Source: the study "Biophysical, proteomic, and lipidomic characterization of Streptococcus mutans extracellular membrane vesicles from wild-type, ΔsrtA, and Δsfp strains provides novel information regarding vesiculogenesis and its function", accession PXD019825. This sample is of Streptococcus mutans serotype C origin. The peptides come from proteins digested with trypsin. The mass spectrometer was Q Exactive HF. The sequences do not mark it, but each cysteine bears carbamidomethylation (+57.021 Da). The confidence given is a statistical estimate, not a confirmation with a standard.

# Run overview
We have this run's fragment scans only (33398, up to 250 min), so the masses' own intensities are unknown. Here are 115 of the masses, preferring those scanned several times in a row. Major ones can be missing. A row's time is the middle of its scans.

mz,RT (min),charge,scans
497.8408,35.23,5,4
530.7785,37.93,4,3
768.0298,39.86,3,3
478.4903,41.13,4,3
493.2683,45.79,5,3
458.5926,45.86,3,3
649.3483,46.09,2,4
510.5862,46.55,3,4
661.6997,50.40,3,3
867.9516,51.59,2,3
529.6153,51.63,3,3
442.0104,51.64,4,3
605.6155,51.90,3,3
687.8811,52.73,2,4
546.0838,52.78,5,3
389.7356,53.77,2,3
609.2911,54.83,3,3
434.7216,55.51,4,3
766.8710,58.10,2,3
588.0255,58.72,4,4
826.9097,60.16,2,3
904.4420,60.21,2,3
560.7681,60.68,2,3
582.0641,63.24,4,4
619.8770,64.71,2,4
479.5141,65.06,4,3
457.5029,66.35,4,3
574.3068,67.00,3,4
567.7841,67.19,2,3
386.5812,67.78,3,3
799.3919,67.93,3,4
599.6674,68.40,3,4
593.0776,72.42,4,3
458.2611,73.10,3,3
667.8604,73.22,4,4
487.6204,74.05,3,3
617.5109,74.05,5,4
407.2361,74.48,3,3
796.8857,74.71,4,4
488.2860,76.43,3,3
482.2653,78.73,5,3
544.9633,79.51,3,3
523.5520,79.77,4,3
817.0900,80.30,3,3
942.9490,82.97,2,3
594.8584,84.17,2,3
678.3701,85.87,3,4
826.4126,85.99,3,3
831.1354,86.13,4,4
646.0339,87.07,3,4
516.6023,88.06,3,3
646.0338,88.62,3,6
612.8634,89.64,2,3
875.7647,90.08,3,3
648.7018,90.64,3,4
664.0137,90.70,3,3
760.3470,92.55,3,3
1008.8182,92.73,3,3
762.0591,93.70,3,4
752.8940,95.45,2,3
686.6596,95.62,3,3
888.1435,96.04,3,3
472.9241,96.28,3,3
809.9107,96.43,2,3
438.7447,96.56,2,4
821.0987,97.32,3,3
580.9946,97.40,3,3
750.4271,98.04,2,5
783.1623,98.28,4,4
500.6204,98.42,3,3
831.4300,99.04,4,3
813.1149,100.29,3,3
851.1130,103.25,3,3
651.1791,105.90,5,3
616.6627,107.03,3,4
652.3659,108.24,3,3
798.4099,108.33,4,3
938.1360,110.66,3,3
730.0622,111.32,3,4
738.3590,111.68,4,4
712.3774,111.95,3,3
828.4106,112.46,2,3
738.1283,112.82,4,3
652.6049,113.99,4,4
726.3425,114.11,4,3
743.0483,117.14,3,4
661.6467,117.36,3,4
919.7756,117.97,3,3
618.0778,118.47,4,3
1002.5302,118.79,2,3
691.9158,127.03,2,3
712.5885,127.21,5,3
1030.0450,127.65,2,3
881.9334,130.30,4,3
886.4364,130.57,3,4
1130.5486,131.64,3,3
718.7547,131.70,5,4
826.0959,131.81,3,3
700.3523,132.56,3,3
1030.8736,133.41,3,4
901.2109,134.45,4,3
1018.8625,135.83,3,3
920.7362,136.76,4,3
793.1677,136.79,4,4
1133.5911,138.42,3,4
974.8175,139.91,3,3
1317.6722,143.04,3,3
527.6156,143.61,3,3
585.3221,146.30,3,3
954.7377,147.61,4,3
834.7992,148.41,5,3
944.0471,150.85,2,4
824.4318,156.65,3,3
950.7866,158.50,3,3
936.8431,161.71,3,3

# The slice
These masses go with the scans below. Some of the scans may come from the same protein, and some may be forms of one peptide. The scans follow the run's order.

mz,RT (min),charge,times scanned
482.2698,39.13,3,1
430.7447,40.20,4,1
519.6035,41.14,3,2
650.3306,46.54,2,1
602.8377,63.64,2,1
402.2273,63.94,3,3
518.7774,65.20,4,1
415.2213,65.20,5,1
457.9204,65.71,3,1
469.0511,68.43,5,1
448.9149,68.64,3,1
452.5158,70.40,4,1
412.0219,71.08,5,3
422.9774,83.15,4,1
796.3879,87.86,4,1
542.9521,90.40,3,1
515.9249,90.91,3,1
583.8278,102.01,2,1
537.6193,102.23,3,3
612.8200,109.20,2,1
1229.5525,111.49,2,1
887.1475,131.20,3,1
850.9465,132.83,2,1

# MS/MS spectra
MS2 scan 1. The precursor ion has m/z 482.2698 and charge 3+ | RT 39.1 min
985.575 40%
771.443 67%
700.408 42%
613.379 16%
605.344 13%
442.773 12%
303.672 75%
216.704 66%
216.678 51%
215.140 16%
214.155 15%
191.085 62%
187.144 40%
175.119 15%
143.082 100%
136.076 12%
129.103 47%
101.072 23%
Matched peaks:
  101.072 immonium Q
  175.119 y1
  191.085 a2
  442.773 y8^2+
  605.344 y11-NH3^2+
  613.379 y5
  700.408 y6
  771.443 y7
  985.575 y9
Proposed sequence: SMQITLASPNKVR, very strong, 99%
Source protein: DNA-directed RNA polymerase subunit beta' (rpoC, Q8DS47)

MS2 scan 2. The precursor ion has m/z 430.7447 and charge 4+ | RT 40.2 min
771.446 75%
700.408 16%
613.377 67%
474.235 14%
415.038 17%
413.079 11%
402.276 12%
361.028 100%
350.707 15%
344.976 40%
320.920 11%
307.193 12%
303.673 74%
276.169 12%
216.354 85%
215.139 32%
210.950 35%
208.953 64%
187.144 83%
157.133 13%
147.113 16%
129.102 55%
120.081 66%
Relative to scan 1, this peptide measures about 275.16 Da heavier. Shared peaks include scan 1's y5, y6 and y7.
Matched peaks:
  120.081 immonium F
  276.169 b2
  307.193 y5^2+
  350.707 y6^2+
  402.276 y3
  474.235 internal MQIT
  613.377 y5
  700.408 y6
  771.446 y7
Proposed sequence: FKSMQITLASPNKVR, strong, 90%
Source protein: DNA-directed RNA polymerase subunit beta' (rpoC, Q8DS47)

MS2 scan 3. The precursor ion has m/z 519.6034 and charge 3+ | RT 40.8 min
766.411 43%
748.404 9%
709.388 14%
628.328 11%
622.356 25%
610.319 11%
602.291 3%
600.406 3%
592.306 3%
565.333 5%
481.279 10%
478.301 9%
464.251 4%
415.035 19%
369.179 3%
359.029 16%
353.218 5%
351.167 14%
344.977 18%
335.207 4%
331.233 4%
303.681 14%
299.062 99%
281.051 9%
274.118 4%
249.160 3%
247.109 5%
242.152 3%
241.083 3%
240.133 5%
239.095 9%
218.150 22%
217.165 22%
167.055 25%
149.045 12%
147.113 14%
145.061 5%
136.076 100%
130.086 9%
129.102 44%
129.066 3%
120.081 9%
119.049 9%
Matched peaks:
  120.081 immonium F
  129.102 y1-H2O
  130.086 y1-NH3
  136.076 immonium Y
  145.061 internal GS
  147.113 y1
  218.150 y2
  240.133 b2-H2O
  242.152 internal LQ
  331.233 y3
  353.218 b3-H2O
  478.301 y4
  481.279 b4-H2O
  565.333 y5
  610.319 b5-H2O
  622.356 y6
  628.328 b5
  709.388 y7
  748.404 y8-H2O
  766.411 y8
Proposed sequence: EKLQEYGSGSFIAK, very strong, 99%
Source protein: DNA-directed RNA polymerase subunit beta' (rpoC, Q8DS47)

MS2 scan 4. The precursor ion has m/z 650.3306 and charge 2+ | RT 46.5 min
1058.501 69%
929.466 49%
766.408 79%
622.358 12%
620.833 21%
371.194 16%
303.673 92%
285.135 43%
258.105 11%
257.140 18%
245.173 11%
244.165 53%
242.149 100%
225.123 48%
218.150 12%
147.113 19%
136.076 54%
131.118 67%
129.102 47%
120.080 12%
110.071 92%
Compared with scan 3, the neutral mass is about 257.14 Da lighter. Recurring here: scan 3's y1, y2, y6 and y8. Shifted by that mass: that scan's b5 to 371.194 (b3 here).
Matched peaks:
  120.080 immonium F
  129.102 y1-H2O
  136.076 immonium Y
  147.113 y1
  218.150 y2
  225.123 b2-NH3
  242.149 b2
  371.194 b3
  622.358 y6
  766.408 y8
  929.466 y9
  1058.501 y10
Proposed sequence: LQEYGSGSFIAK, very strong, 99%
Source protein: DNA-directed RNA polymerase subunit beta' (rpoC, Q8DS47)

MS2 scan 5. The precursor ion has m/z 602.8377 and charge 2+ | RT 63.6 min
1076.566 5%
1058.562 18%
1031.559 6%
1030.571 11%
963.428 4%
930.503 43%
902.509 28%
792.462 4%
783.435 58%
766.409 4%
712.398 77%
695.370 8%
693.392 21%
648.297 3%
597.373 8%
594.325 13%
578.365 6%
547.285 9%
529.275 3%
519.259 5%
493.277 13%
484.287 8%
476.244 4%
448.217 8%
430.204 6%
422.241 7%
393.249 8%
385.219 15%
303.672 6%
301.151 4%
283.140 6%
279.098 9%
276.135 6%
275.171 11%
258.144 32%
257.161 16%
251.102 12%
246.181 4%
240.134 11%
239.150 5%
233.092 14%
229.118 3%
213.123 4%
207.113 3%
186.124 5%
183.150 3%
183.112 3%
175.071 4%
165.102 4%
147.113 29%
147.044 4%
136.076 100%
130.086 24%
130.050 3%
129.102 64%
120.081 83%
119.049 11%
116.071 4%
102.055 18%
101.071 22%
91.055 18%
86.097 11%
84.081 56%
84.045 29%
Matched peaks:
  84.045 immonium Q-NH3
  84.081 immonium K-NH3
  86.097 immonium L/I
  101.071 immonium Q
  120.081 immonium F
  129.102 y1-H2O
  130.086 y1-NH3
  147.113 y1
  229.118 internal LD
  257.161 y2-H2O
  258.144 y2-NH3
  275.171 y2
  276.135 internal FQ
  385.219 b3
  422.241 y3
  484.287 b4
  493.277 y4
  594.325 precursor-NH3^2+
  597.373 b5
  695.370 b6-NH3
  712.398 b6
  766.409 b7-NH3
  783.435 b7
  902.509 a8
  930.503 b8
  1030.571 a9
  1058.562 b9
Proposed sequence: RLDVLDAFQK, very strong, 99%
Source protein: DNA-directed RNA polymerase subunit beta' (rpoC, Q8DS47)

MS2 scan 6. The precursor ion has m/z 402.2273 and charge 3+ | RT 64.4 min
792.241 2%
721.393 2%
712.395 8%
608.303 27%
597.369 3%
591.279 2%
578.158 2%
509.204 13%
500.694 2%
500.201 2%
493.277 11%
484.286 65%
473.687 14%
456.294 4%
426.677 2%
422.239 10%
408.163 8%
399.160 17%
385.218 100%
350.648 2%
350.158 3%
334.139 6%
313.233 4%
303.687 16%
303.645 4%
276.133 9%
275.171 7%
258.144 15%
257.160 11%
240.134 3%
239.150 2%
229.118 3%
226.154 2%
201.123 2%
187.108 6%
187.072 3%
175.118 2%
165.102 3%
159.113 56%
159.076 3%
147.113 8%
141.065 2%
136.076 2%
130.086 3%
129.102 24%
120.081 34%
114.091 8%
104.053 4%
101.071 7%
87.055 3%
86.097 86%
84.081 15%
The same neutral mass as scan 5, in a different charge state. The peaks in common include scan 5's b3, b4, b5, b6, y1, y2, y3 and y4.
Matched peaks:
  84.081 immonium K-NH3
  86.097 immonium L/I
  101.071 immonium Q
  120.081 immonium F
  129.102 y1-H2O
  130.086 y1-NH3
  147.113 y1
  159.076 internal DA-CO
  187.072 internal DA
  201.123 internal LD-CO
  229.118 internal LD
  257.160 y2-H2O
  258.144 y2-NH3
  275.171 y2
  276.133 internal FQ
  334.139 internal DAF
  385.218 b3
  422.239 y3
  456.294 a4
  484.286 b4
  493.277 y4
  591.279 y5-NH3
  597.369 b5
  608.303 y5
  712.395 b6
  721.393 y6
Proposed sequence: RLDVLDAFQK, very strong, 99%
Source protein: DNA-directed RNA polymerase subunit beta' (rpoC, Q8DS47)

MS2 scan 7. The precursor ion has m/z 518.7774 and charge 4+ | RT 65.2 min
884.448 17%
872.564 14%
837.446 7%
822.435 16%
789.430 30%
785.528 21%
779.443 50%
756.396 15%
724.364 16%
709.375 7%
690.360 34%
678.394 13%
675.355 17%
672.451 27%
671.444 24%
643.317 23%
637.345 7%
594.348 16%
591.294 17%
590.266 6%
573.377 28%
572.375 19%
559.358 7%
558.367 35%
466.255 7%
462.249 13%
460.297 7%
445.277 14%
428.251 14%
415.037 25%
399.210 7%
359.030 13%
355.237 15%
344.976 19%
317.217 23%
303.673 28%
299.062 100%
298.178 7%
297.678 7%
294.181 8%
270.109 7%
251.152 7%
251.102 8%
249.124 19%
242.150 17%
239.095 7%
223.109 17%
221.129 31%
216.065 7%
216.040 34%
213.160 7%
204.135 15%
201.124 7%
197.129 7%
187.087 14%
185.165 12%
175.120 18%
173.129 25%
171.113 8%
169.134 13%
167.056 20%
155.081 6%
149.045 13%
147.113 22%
Matched peaks:
  147.113 y1
  294.181 y2
  643.317 y4
  756.396 y5
Proposed sequence: M(ox)GHIELKAPVSHIWYFK, strong, 90%
Source protein: DNA-directed RNA polymerase subunit beta' (rpoC, Q8DS47)

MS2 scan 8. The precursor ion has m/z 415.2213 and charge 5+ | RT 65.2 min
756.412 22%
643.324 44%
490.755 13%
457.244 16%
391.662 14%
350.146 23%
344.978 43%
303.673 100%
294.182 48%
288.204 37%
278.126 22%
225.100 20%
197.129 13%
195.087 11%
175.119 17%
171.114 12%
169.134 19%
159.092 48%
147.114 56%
Same neutral mass as scan 7, in a different charge state and at about the same time. Recurring here: scan 7's y1, y2, y4 and y5.
Matched peaks:
  147.114 y1
  159.092 immonium W
  169.134 internal PV-CO
  195.087 internal GH
  197.129 internal PV
  225.100 internal SH
  278.126 b3-CH4SO
  294.182 y2
  457.244 y3
  490.755 y7^2+
  643.324 y4
  756.412 y5
Proposed sequence: M(ox)GHIELKAPVSHIWYFK, strong, 90%
Source protein: DNA-directed RNA polymerase subunit beta' (rpoC, Q8DS47)

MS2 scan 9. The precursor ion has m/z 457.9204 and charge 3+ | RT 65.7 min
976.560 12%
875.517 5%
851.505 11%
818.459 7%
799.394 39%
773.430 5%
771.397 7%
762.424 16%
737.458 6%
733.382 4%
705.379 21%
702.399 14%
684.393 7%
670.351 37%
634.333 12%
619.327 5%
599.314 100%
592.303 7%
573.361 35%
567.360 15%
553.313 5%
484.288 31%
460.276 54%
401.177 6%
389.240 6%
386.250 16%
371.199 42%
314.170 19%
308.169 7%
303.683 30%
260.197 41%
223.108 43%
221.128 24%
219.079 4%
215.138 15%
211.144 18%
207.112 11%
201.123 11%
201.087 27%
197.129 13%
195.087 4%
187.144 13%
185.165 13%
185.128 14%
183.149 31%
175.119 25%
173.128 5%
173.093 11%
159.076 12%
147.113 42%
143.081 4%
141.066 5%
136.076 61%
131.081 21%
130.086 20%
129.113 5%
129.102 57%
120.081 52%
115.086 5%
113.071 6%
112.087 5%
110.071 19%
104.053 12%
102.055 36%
Matched peaks:
  102.055 immonium E
  112.087 immonium R-NH3
  120.081 b2-NH3^2+
  129.102 y1-H2O
  129.113 a1
  130.086 y1-NH3
  147.113 y1
  173.093 internal AE-CO
  185.128 internal IA
  201.087 internal AE
  260.197 y2
  314.170 internal AEI
  371.199 b3
  389.240 y3
  460.276 y4
  484.288 b4
  573.361 y5
  599.314 b5
  670.351 b6
  684.393 y6-H2O
  702.399 y6
  771.397 a7
  799.394 b7
Proposed sequence: RVDLDAEIAELK, very strong, 99%
Source protein: DNA-directed RNA polymerase subunit beta' (rpoC, Q8DS47)

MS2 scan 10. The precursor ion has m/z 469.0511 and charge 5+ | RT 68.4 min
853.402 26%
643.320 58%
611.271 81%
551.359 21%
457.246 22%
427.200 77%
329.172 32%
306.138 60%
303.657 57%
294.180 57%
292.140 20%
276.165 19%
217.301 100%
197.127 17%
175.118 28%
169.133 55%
Relative to scan 8, this peptide measures about 269.15 Da heavier. Shared peaks include that scan's y2, y3 and y4.
Matched peaks:
  169.133 internal PV-CO
  197.127 internal PV
  294.180 y2
  306.138 b5^2+
  427.200 b7^2+
  457.246 y3
  611.271 b5
  643.320 y4
  853.402 b7
Proposed sequence: ERMGHIELKAPVSHIWYFK, strong, 90%
Source protein: DNA-directed RNA polymerase subunit beta' (rpoC, Q8DS47)

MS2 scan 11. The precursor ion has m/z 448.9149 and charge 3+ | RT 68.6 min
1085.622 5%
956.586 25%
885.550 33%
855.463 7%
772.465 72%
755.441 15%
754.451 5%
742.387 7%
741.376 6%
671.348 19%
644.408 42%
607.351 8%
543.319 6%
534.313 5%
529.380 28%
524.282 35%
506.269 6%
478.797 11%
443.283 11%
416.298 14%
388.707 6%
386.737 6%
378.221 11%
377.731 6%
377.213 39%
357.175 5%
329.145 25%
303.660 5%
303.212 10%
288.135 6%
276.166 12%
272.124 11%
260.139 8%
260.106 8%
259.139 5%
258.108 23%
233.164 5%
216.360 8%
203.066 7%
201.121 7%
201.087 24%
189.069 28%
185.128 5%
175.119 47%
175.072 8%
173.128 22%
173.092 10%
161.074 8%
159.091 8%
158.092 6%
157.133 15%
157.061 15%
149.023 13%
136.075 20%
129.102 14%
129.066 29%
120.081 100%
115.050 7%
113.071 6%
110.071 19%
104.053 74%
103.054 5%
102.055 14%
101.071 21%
Matched peaks:
  101.071 immonium Q
  102.055 immonium E
  104.053 immonium M
  129.066 internal GA
  157.133 internal AI-CO
  158.092 y1-NH3
  161.074 a2
  173.092 internal AE-CO
  175.119 y1
  185.128 internal AI
  189.069 b2
  201.087 internal AE
  258.108 internal GAE
  260.106 b3
  272.124 internal AEA
  303.212 y2
  329.145 internal GAEA
  357.175 internal IQD
  377.731 y6-H2O^2+
  378.221 y6-NH3^2+
  386.737 y6^2+
  416.298 y3
  443.283 y7^2+
  478.797 y8^2+
  529.380 y4
  534.313 y9-H2O^2+
  543.319 y9^2+
  607.351 y11^2+
  644.408 y5
  754.451 y6-H2O
  755.441 y6-NH3
  772.465 y6
  885.550 y7
  956.586 y8
  1085.622 y9
Proposed sequence: MGAEAIQDLLKR, very strong, 99%
Source protein: DNA-directed RNA polymerase subunit beta' (rpoC, Q8DS47)

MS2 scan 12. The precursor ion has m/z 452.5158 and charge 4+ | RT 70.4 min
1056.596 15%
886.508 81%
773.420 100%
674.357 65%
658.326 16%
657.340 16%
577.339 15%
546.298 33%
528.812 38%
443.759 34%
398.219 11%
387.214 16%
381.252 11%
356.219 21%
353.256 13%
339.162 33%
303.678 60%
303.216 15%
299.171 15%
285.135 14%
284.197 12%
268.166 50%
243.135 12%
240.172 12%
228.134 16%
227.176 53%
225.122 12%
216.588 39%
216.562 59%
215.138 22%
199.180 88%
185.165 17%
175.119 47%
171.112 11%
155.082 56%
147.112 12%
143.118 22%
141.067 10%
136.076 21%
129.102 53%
Matched peaks:
  143.118 internal GI-CO
  155.082 internal PG
  171.112 internal GI
  175.119 y1
  199.180 a2
  215.138 internal LE-CO
  225.122 internal LE-H2O
  227.176 b2
  228.134 internal LN
  243.135 internal LE
  268.166 internal PGI
  284.197 internal GII
  299.171 internal LNA
  303.216 y2
  356.219 b3
  381.252 internal PGII
  387.214 y6^2+
  443.759 y7^2+
  528.812 y9^2+
  546.298 y4
  577.339 y10^2+
  657.340 y5-NH3
  674.357 y5
  773.420 y6
  886.508 y7
Proposed sequence: LLELNAPGIIVQNEKR, very strong, 99%
Source protein: DNA-directed RNA polymerase subunit beta' (rpoC, Q8DS47)

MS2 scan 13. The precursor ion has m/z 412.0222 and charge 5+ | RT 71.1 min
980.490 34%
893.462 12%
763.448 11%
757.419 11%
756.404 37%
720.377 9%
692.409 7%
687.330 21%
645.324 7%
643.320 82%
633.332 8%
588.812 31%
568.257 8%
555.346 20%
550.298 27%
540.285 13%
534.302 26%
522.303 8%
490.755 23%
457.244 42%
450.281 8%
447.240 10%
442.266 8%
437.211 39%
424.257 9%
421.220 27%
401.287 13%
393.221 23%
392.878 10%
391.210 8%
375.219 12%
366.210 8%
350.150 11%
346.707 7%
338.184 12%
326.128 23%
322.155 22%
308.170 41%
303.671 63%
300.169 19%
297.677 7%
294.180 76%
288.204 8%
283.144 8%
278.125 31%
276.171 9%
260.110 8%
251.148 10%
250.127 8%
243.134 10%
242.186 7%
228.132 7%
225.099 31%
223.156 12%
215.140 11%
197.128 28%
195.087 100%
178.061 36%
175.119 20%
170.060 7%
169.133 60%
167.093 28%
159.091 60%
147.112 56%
Relative to scan 8, this peptide measures about 16.00 Da lighter. Recurring here: that scan's y1, y2, y3, y4, y5 and y7^2+.
Matched peaks:
  147.112 y1
  159.091 immonium W
  276.171 y2-H2O
  294.180 y2
  308.170 internal GHI
  326.128 b3
  338.184 internal SHI
  392.878 y9^3+
  421.220 internal PVSH
  437.211 internal GHIE
  442.266 internal ELKA
  447.240 y6^2+
  457.244 y3
  490.755 y7^2+
  534.302 internal PVSHI
  540.285 y8^2+
  568.257 b5
  588.812 y9^2+
  643.320 y4
  720.377 internal PVSHIW
  756.404 y5
  893.462 y6
  980.490 y7
Proposed sequence: MGHIELKAPVSHIWYFK, very strong, 99%
Source protein: DNA-directed RNA polymerase subunit beta' (rpoC, Q8DS47)

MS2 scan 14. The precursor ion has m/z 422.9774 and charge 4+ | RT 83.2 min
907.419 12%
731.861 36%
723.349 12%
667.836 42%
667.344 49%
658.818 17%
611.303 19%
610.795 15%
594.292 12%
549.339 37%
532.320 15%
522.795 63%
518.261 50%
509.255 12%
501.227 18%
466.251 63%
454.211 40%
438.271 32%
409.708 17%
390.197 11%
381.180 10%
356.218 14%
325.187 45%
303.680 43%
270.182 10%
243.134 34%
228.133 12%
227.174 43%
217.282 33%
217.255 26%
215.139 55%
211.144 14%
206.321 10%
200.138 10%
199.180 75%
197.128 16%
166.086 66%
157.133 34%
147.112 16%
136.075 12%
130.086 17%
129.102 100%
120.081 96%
Matched peaks:
  129.102 y1-H2O
  130.086 y1-NH3
  147.112 y1
  199.180 a2
  227.174 b2
  356.218 b3
  509.255 y9-H2O^2+
  518.261 y9^2+
  610.795 y11^2+
  658.818 y12-NH3^2+
  667.344 y12^2+
  723.349 y13-NH3^2+
  731.861 y13^2+
Proposed sequence: LLELNAPGIIVQNEK and a calcium ion in place of two protons (+37.947 Da), position not fixed by the fragments, weak, 40%
Source protein: DNA-directed RNA polymerase subunit beta' (rpoC, Q8DS47), if the peptide is right

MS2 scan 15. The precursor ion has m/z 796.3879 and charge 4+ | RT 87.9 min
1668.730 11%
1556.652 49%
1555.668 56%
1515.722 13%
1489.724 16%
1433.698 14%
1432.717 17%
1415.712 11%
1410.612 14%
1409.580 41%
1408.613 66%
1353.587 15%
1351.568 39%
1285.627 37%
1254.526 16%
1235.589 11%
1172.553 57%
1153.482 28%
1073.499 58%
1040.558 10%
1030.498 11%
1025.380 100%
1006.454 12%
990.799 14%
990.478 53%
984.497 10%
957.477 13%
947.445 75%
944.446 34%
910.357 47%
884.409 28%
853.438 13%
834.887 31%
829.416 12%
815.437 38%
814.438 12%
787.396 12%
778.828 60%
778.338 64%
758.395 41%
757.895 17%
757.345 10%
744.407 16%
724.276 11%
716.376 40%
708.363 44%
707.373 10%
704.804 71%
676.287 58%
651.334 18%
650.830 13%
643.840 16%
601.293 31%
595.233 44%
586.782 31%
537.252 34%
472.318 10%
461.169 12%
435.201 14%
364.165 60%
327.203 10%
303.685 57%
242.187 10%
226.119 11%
Matched peaks:
  242.187 internal LK
  327.203 internal PTK
  364.165 y3
  435.201 y4
  595.233 y5
  643.840 b11^2+
  676.287 y11^2+
  704.804 y12^2+
  708.363 b12^2+
  724.276 y6
  757.895 b13^2+
  758.395 b20^3+
  778.338 y13^2+
  814.438 b14^2+
  834.887 y14^2+
  884.409 y15^2+
  910.357 y7
  947.445 y24^3+
  1006.454 y17^2+
  1025.380 y8
  1153.482 y9
  1254.526 y10
  1351.568 y11
  1408.613 y12
  1415.712 b12
  1555.668 y13
  1668.730 y14
Proposed sequence: TLKPEREGLFDEVIFGPTKDWECACGK, very strong, 99%
Source protein: DNA-directed RNA polymerase subunit beta' (rpoC, Q8DS47)

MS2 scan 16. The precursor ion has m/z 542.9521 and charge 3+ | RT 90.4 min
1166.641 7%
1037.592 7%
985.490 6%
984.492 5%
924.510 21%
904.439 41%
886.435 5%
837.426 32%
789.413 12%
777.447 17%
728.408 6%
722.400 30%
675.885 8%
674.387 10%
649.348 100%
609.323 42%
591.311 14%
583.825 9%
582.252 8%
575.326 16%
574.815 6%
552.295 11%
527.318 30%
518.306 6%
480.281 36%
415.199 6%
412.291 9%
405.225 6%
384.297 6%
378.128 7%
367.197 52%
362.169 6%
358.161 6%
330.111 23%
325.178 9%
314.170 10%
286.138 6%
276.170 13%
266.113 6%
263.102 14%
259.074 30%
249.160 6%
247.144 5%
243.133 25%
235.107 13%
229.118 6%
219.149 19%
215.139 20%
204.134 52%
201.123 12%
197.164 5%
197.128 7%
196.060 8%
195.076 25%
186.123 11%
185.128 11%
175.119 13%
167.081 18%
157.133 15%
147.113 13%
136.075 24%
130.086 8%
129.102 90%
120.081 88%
Matched peaks:
  120.081 immonium F
  175.119 y1
  259.074 b2-H2O
  314.170 internal AIE
  325.178 y5^2+
  330.111 b3-H2O
  405.225 y3
  552.295 y4
  574.815 y9-H2O^2+
  583.825 y9^2+
  649.348 y5
  675.885 y11^2+
  777.447 y6
  924.510 y7
  1037.592 y8
  1166.641 y9
Proposed sequence: EM(ox)AIELFKPFVMR, very strong, 99%
Source protein: DNA-directed RNA polymerase subunit beta' (rpoC, Q8DS47)
Probable second peptide in the scan: KLGIDFDDLELYGK (3+), giving y1 147.113, y2 204.134, y3 367.197, b4 412.291, y4 480.281, b5 527.318, y5 609.323, b6 674.387, b7 789.413, b8 904.439

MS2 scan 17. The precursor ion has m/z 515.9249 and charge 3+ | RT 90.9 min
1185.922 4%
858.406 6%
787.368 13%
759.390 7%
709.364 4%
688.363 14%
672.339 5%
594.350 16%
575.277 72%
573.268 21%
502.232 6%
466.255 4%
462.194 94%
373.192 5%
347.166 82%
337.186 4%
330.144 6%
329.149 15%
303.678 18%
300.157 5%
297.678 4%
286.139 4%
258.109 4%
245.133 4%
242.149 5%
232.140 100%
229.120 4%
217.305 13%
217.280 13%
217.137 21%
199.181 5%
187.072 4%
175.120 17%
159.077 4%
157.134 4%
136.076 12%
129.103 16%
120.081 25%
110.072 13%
Matched peaks:
  159.077 internal DA-CO
  175.120 y1
  187.072 internal DA
  217.137 a2
  229.120 internal ID
  232.140 y2
  242.149 internal LQ
  245.133 b2
  258.109 internal QE
  286.139 internal AVD
  300.157 internal EAV
  330.144 y3-NH3
  347.166 y3
  373.192 b3
  462.194 y4
  502.232 b4
  573.268 b5
  575.277 y5
  672.339 b6
  688.363 y6
  759.390 y7
  787.368 b7
  858.406 b8
Proposed sequence: MLQEAVDALIDN(deam)GR, very strong, 99%
Source protein: DNA-directed RNA polymerase subunit beta' (rpoC, Q8DS47)

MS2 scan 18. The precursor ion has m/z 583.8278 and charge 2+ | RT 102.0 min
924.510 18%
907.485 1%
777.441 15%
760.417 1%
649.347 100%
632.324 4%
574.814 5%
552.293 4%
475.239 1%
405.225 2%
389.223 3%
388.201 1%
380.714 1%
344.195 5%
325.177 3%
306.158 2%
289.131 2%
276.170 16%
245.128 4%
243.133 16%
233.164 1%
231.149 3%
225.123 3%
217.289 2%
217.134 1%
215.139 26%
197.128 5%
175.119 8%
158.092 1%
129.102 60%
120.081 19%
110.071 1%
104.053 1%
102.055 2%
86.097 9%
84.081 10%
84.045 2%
Compared with scan 16, the neutral mass is about 460.19 Da lighter. Recurring here: scan 16's y1, y3, y4, y5, y5^2+, y6 and y7.
Matched peaks:
  84.045 immonium E-H2O
  84.081 immonium K-NH3
  86.097 immonium L/I
  102.055 a1
  104.053 immonium M
  120.081 immonium F
  158.092 y1-NH3
  175.119 y1
  215.139 a2
  217.134 internal PF-CO
  225.123 b2-H2O
  243.133 b2
  245.128 internal PF
  276.170 internal FK
  289.131 y2-NH3
  306.158 y2
  325.177 y5^2+
  344.195 internal PFV
  380.714 y6-NH3^2+
  388.201 y3-NH3
  389.223 y6^2+
  405.225 y3
  475.239 internal PFVM
  552.293 y4
  574.814 precursor-H2O^2+
  632.324 y5-NH3
  649.347 y5
  760.417 y6-NH3
  777.441 y6
  907.485 y7-NH3
  924.510 y7
Proposed sequence: ELFKPFVMR, strong, 90%
Source protein: DNA-directed RNA polymerase subunit beta' (rpoC, Q8DS47)

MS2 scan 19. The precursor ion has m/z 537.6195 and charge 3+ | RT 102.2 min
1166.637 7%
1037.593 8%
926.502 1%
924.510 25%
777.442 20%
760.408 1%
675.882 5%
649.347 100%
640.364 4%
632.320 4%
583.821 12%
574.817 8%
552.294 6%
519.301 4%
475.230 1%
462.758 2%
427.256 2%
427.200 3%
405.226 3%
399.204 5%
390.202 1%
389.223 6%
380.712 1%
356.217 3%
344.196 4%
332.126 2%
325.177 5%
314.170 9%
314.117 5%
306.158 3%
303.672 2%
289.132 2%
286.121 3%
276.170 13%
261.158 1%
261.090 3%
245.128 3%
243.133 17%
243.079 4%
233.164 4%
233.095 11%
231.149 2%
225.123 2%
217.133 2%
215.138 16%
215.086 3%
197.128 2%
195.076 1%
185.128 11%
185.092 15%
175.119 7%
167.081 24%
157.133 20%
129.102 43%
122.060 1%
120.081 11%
Relative to scan 16, this peptide measures about 16.00 Da lighter. Recurring here: scan 16's y5, y5^2+, y6, y7, y8, y9, y9^2+ and y11^2+.
Matched peaks:
  120.081 immonium F
  157.133 internal AI-CO
  175.119 y1
  185.128 internal AI
  215.138 internal IE-CO
  217.133 internal PF-CO
  225.123 internal IE-H2O
  233.095 a2
  233.164 internal LF-CO
  243.079 b2-H2O
  243.133 internal IE
  245.128 internal PF
  261.090 b2
  261.158 internal LF
  276.170 internal FK
  289.132 y2-NH3
  306.158 y2
  314.117 b3-H2O
  314.170 internal AIE
  325.177 y5^2+
  332.126 b3
  344.196 internal PFV
  356.217 internal IEL
  380.712 y6-NH3^2+
  389.223 y6^2+
  390.202 internal ELF
  405.226 y3
  427.200 b4-H2O
  427.256 internal AIEL
  462.758 y7^2+
  519.301 y8^2+
  552.294 y4
  574.817 y9-H2O^2+
  583.821 y9^2+
  632.320 y5-NH3
  640.364 y10^2+
  649.347 y5
  675.882 y11^2+
  760.408 y6-NH3
  777.442 y6
  924.510 y7
  1037.593 y8
  1166.637 y9
Proposed sequence: EMAIELFKPFVMR, very strong, 99%
Source protein: DNA-directed RNA polymerase subunit beta' (rpoC, Q8DS47)

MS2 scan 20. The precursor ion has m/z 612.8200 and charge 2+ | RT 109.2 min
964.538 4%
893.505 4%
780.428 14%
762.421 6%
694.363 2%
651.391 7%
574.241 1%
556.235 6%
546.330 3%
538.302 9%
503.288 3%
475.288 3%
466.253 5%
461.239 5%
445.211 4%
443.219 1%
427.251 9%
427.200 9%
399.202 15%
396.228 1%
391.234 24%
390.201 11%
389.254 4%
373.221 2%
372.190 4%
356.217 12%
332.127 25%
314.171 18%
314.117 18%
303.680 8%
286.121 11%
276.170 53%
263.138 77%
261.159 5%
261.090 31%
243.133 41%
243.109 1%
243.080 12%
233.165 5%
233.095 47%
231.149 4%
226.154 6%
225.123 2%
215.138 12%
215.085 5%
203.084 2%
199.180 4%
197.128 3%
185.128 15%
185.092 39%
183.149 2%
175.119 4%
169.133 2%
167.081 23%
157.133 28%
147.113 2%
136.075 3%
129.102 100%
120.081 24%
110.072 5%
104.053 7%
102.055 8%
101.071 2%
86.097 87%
Compared with scan 19, this peptide measures about 386.21 Da lighter. Recurring here: scan 19's b2 and b3. Moved by the same mass: that scan's y5 to 263.138 (y2 here), y6 to 391.234 (y3 here), y7 to 538.302 (y4 here), y8 to 651.391 (y5 here), y9 to 780.428 (y6 here).
Matched peaks:
  86.097 immonium L/I
  102.055 a1
  104.053 immonium M
  120.081 immonium F
  157.133 internal AI-CO
  185.128 internal AI
  203.084 internal MA
  215.138 internal IE-CO
  225.123 internal IE-H2O
  226.154 internal KP
  233.095 a2
  233.165 internal LF-CO
  243.080 b2-H2O
  243.133 internal IE
  261.090 b2
  261.159 internal LF
  263.138 y2
  276.170 internal FK
  314.117 b3-H2O
  314.171 internal AIE
  332.127 b3
  356.217 internal IEL
  372.190 internal ELF-H2O
  373.221 y3-H2O
  389.254 internal LFK
  390.201 internal ELF
  391.234 y3
  427.200 b4-H2O
  427.251 internal AIEL
  445.211 b4
  503.288 internal IELF
  538.302 y4
  651.391 y5
  762.421 y6-H2O
  780.428 y6
  893.505 y7
Proposed sequence: EMAIELFKPF, very strong, 99%
Source protein: DNA-directed RNA polymerase subunit beta' (rpoC, Q8DS47)

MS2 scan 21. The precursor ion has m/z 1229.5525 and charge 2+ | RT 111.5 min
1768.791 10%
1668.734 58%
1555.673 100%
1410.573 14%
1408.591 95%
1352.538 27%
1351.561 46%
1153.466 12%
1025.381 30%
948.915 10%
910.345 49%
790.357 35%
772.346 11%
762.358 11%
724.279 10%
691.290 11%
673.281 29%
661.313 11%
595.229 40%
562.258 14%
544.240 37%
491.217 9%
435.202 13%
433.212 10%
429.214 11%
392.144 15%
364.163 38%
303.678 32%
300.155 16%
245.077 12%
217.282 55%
Compared with scan 15, the neutral mass is about 724.43 Da lighter. The peaks in common include that scan's y6, y7, y8, y9, y11, y12, y13 and y14. Shifted by that mass: that scan's b12 to 691.290 (b6 here).
Matched peaks:
  245.077 internal DE
  300.155 b3
  364.163 y3
  392.144 internal FDE
  429.214 b4-H2O
  435.202 y4
  544.240 b5-H2O
  562.258 b5
  595.229 y5
  673.281 b6-H2O
  691.290 b6
  724.279 y6
  762.358 a7
  772.346 b7-H2O
  790.357 b7
  910.345 y7
  1025.381 y8
  1153.466 y9
  1351.561 y11
  1408.591 y12
  1555.673 y13
  1668.734 y14
Proposed sequence: EGLFDEVIFGPTKDWECACGK, very strong, 99%
Source protein: DNA-directed RNA polymerase subunit beta' (rpoC, Q8DS47)

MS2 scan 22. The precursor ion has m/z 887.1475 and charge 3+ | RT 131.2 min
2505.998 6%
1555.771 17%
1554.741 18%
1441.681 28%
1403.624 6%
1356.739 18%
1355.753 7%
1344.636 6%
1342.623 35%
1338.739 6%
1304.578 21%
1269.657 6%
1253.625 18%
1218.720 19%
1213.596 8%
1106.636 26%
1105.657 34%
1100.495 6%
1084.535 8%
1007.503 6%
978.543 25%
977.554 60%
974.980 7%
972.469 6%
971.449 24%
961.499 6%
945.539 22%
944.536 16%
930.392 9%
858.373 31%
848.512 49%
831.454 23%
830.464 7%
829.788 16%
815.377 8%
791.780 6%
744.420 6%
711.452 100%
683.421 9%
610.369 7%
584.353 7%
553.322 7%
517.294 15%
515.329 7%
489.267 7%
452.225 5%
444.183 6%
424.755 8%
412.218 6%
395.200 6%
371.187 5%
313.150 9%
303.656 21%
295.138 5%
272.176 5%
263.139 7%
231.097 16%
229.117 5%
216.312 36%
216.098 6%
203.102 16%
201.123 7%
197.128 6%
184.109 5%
Matched peaks:
  197.128 internal PV
  201.123 internal DI-CO
  229.117 internal DI
  395.200 internal KEH
  424.755 y7^2+
  444.183 b4
  515.329 y4
  553.322 y9^2+
  711.452 y6
  829.788 y20^3+
  848.512 y7
  858.373 b7
  971.449 b8
  974.980 b16^2+
  977.554 y8
  1084.535 b9
  1105.657 y9
  1213.596 b10
  1218.720 y10
  1342.623 b11
  1441.681 b12
Proposed sequence: GDDRIWDILEEVIKEHPVLLNR, very strong, 99%
Source protein: DNA-directed RNA polymerase subunit beta' (rpoC, Q8DS47)
Probable second peptide in the scan: TEYSFDSGSTNLPSQVLSAALNLDK (3+), giving b2 231.097, y4 489.267, y7 744.420, y8 831.454, y9 944.536, y13 1355.753

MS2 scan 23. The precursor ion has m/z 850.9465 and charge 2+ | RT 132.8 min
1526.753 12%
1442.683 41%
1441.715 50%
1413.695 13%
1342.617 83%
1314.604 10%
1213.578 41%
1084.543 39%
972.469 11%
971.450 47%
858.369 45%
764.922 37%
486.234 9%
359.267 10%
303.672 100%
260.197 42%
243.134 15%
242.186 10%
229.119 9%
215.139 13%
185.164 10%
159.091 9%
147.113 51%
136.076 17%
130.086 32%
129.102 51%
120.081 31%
Relative to scan 22, the neutral mass is about 958.54 Da lighter. The peaks in common include that scan's b7, b8, b9, b10 and b11. Moved by the same mass: scan 22's y9 to 147.113 (y1 here).
Matched peaks:
  129.102 y1-H2O
  130.086 y1-NH3
  147.113 y1
  159.091 immonium W
  215.139 internal LE-CO
  229.119 internal DI
  242.186 y2-H2O
  243.134 internal LE
  260.197 y2
  359.267 y3
  486.234 b8^2+
  764.922 y12^2+
  858.369 b7
  971.450 b8
  1084.543 b9
  1213.578 b10
  1342.617 b11
  1413.695 a12
  1441.715 b12
Proposed sequence: GDDRIWDILEEVIK, very strong, 99%
Source protein: DNA-directed RNA polymerase subunit beta' (rpoC, Q8DS47)

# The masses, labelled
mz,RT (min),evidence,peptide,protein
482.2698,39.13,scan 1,SMQITLASPNKVR,rpoC
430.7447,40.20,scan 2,FKSMQITLASPNKVR,rpoC
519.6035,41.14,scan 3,EKLQEYGSGSFIAK,rpoC
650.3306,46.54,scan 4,LQEYGSGSFIAK,rpoC
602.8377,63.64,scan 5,RLDVLDAFQK,rpoC
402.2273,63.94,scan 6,RLDVLDAFQK,rpoC
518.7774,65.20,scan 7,M(ox)GHIELKAPVSHIWYFK,rpoC
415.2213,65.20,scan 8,M(ox)GHIELKAPVSHIWYFK,rpoC
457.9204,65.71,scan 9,RVDLDAEIAELK,rpoC
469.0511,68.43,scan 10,ERMGHIELKAPVSHIWYFK,rpoC
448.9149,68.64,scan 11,MGAEAIQDLLKR,rpoC
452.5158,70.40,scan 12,LLELNAPGIIVQNEKR,rpoC
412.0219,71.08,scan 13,MGHIELKAPVSHIWYFK,rpoC
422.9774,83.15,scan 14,"LLELNAPGIIVQNEK plus a calcium ion in place of two protons (+37.947 Da), site not determined (only a guess)","rpoC, if the peptide is right"
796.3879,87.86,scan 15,TLKPEREGLFDEVIFGPTKDWECACGK,rpoC
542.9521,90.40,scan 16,EM(ox)AIELFKPFVMR,rpoC
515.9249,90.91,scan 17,MLQEAVDALIDN(deam)GR,rpoC
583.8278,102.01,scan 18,ELFKPFVMR,rpoC
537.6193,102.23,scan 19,EMAIELFKPFVMR,rpoC
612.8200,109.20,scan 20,EMAIELFKPF,rpoC
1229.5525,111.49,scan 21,EGLFDEVIFGPTKDWECACGK,rpoC
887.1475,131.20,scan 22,GDDRIWDILEEVIKEHPVLLNR,rpoC
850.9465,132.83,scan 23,GDDRIWDILEEVIK,rpoC

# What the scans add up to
- Scans 1, 2, 3, 4, 5, 6, 7, 8, 9, 10, 11, 12, 13, 15, 16, 17, 18, 19, 20, 21, 22 and 23: 18 peptides of DNA-directed RNA polymerase subunit beta' (rpoC, Q8DS47). These scans cover residues 7-21, 38-64, 90-108, 157-193, 210-219, 272-301, 361-373 and 394-415 of its 1209 residues. Scan 14 may belong here too.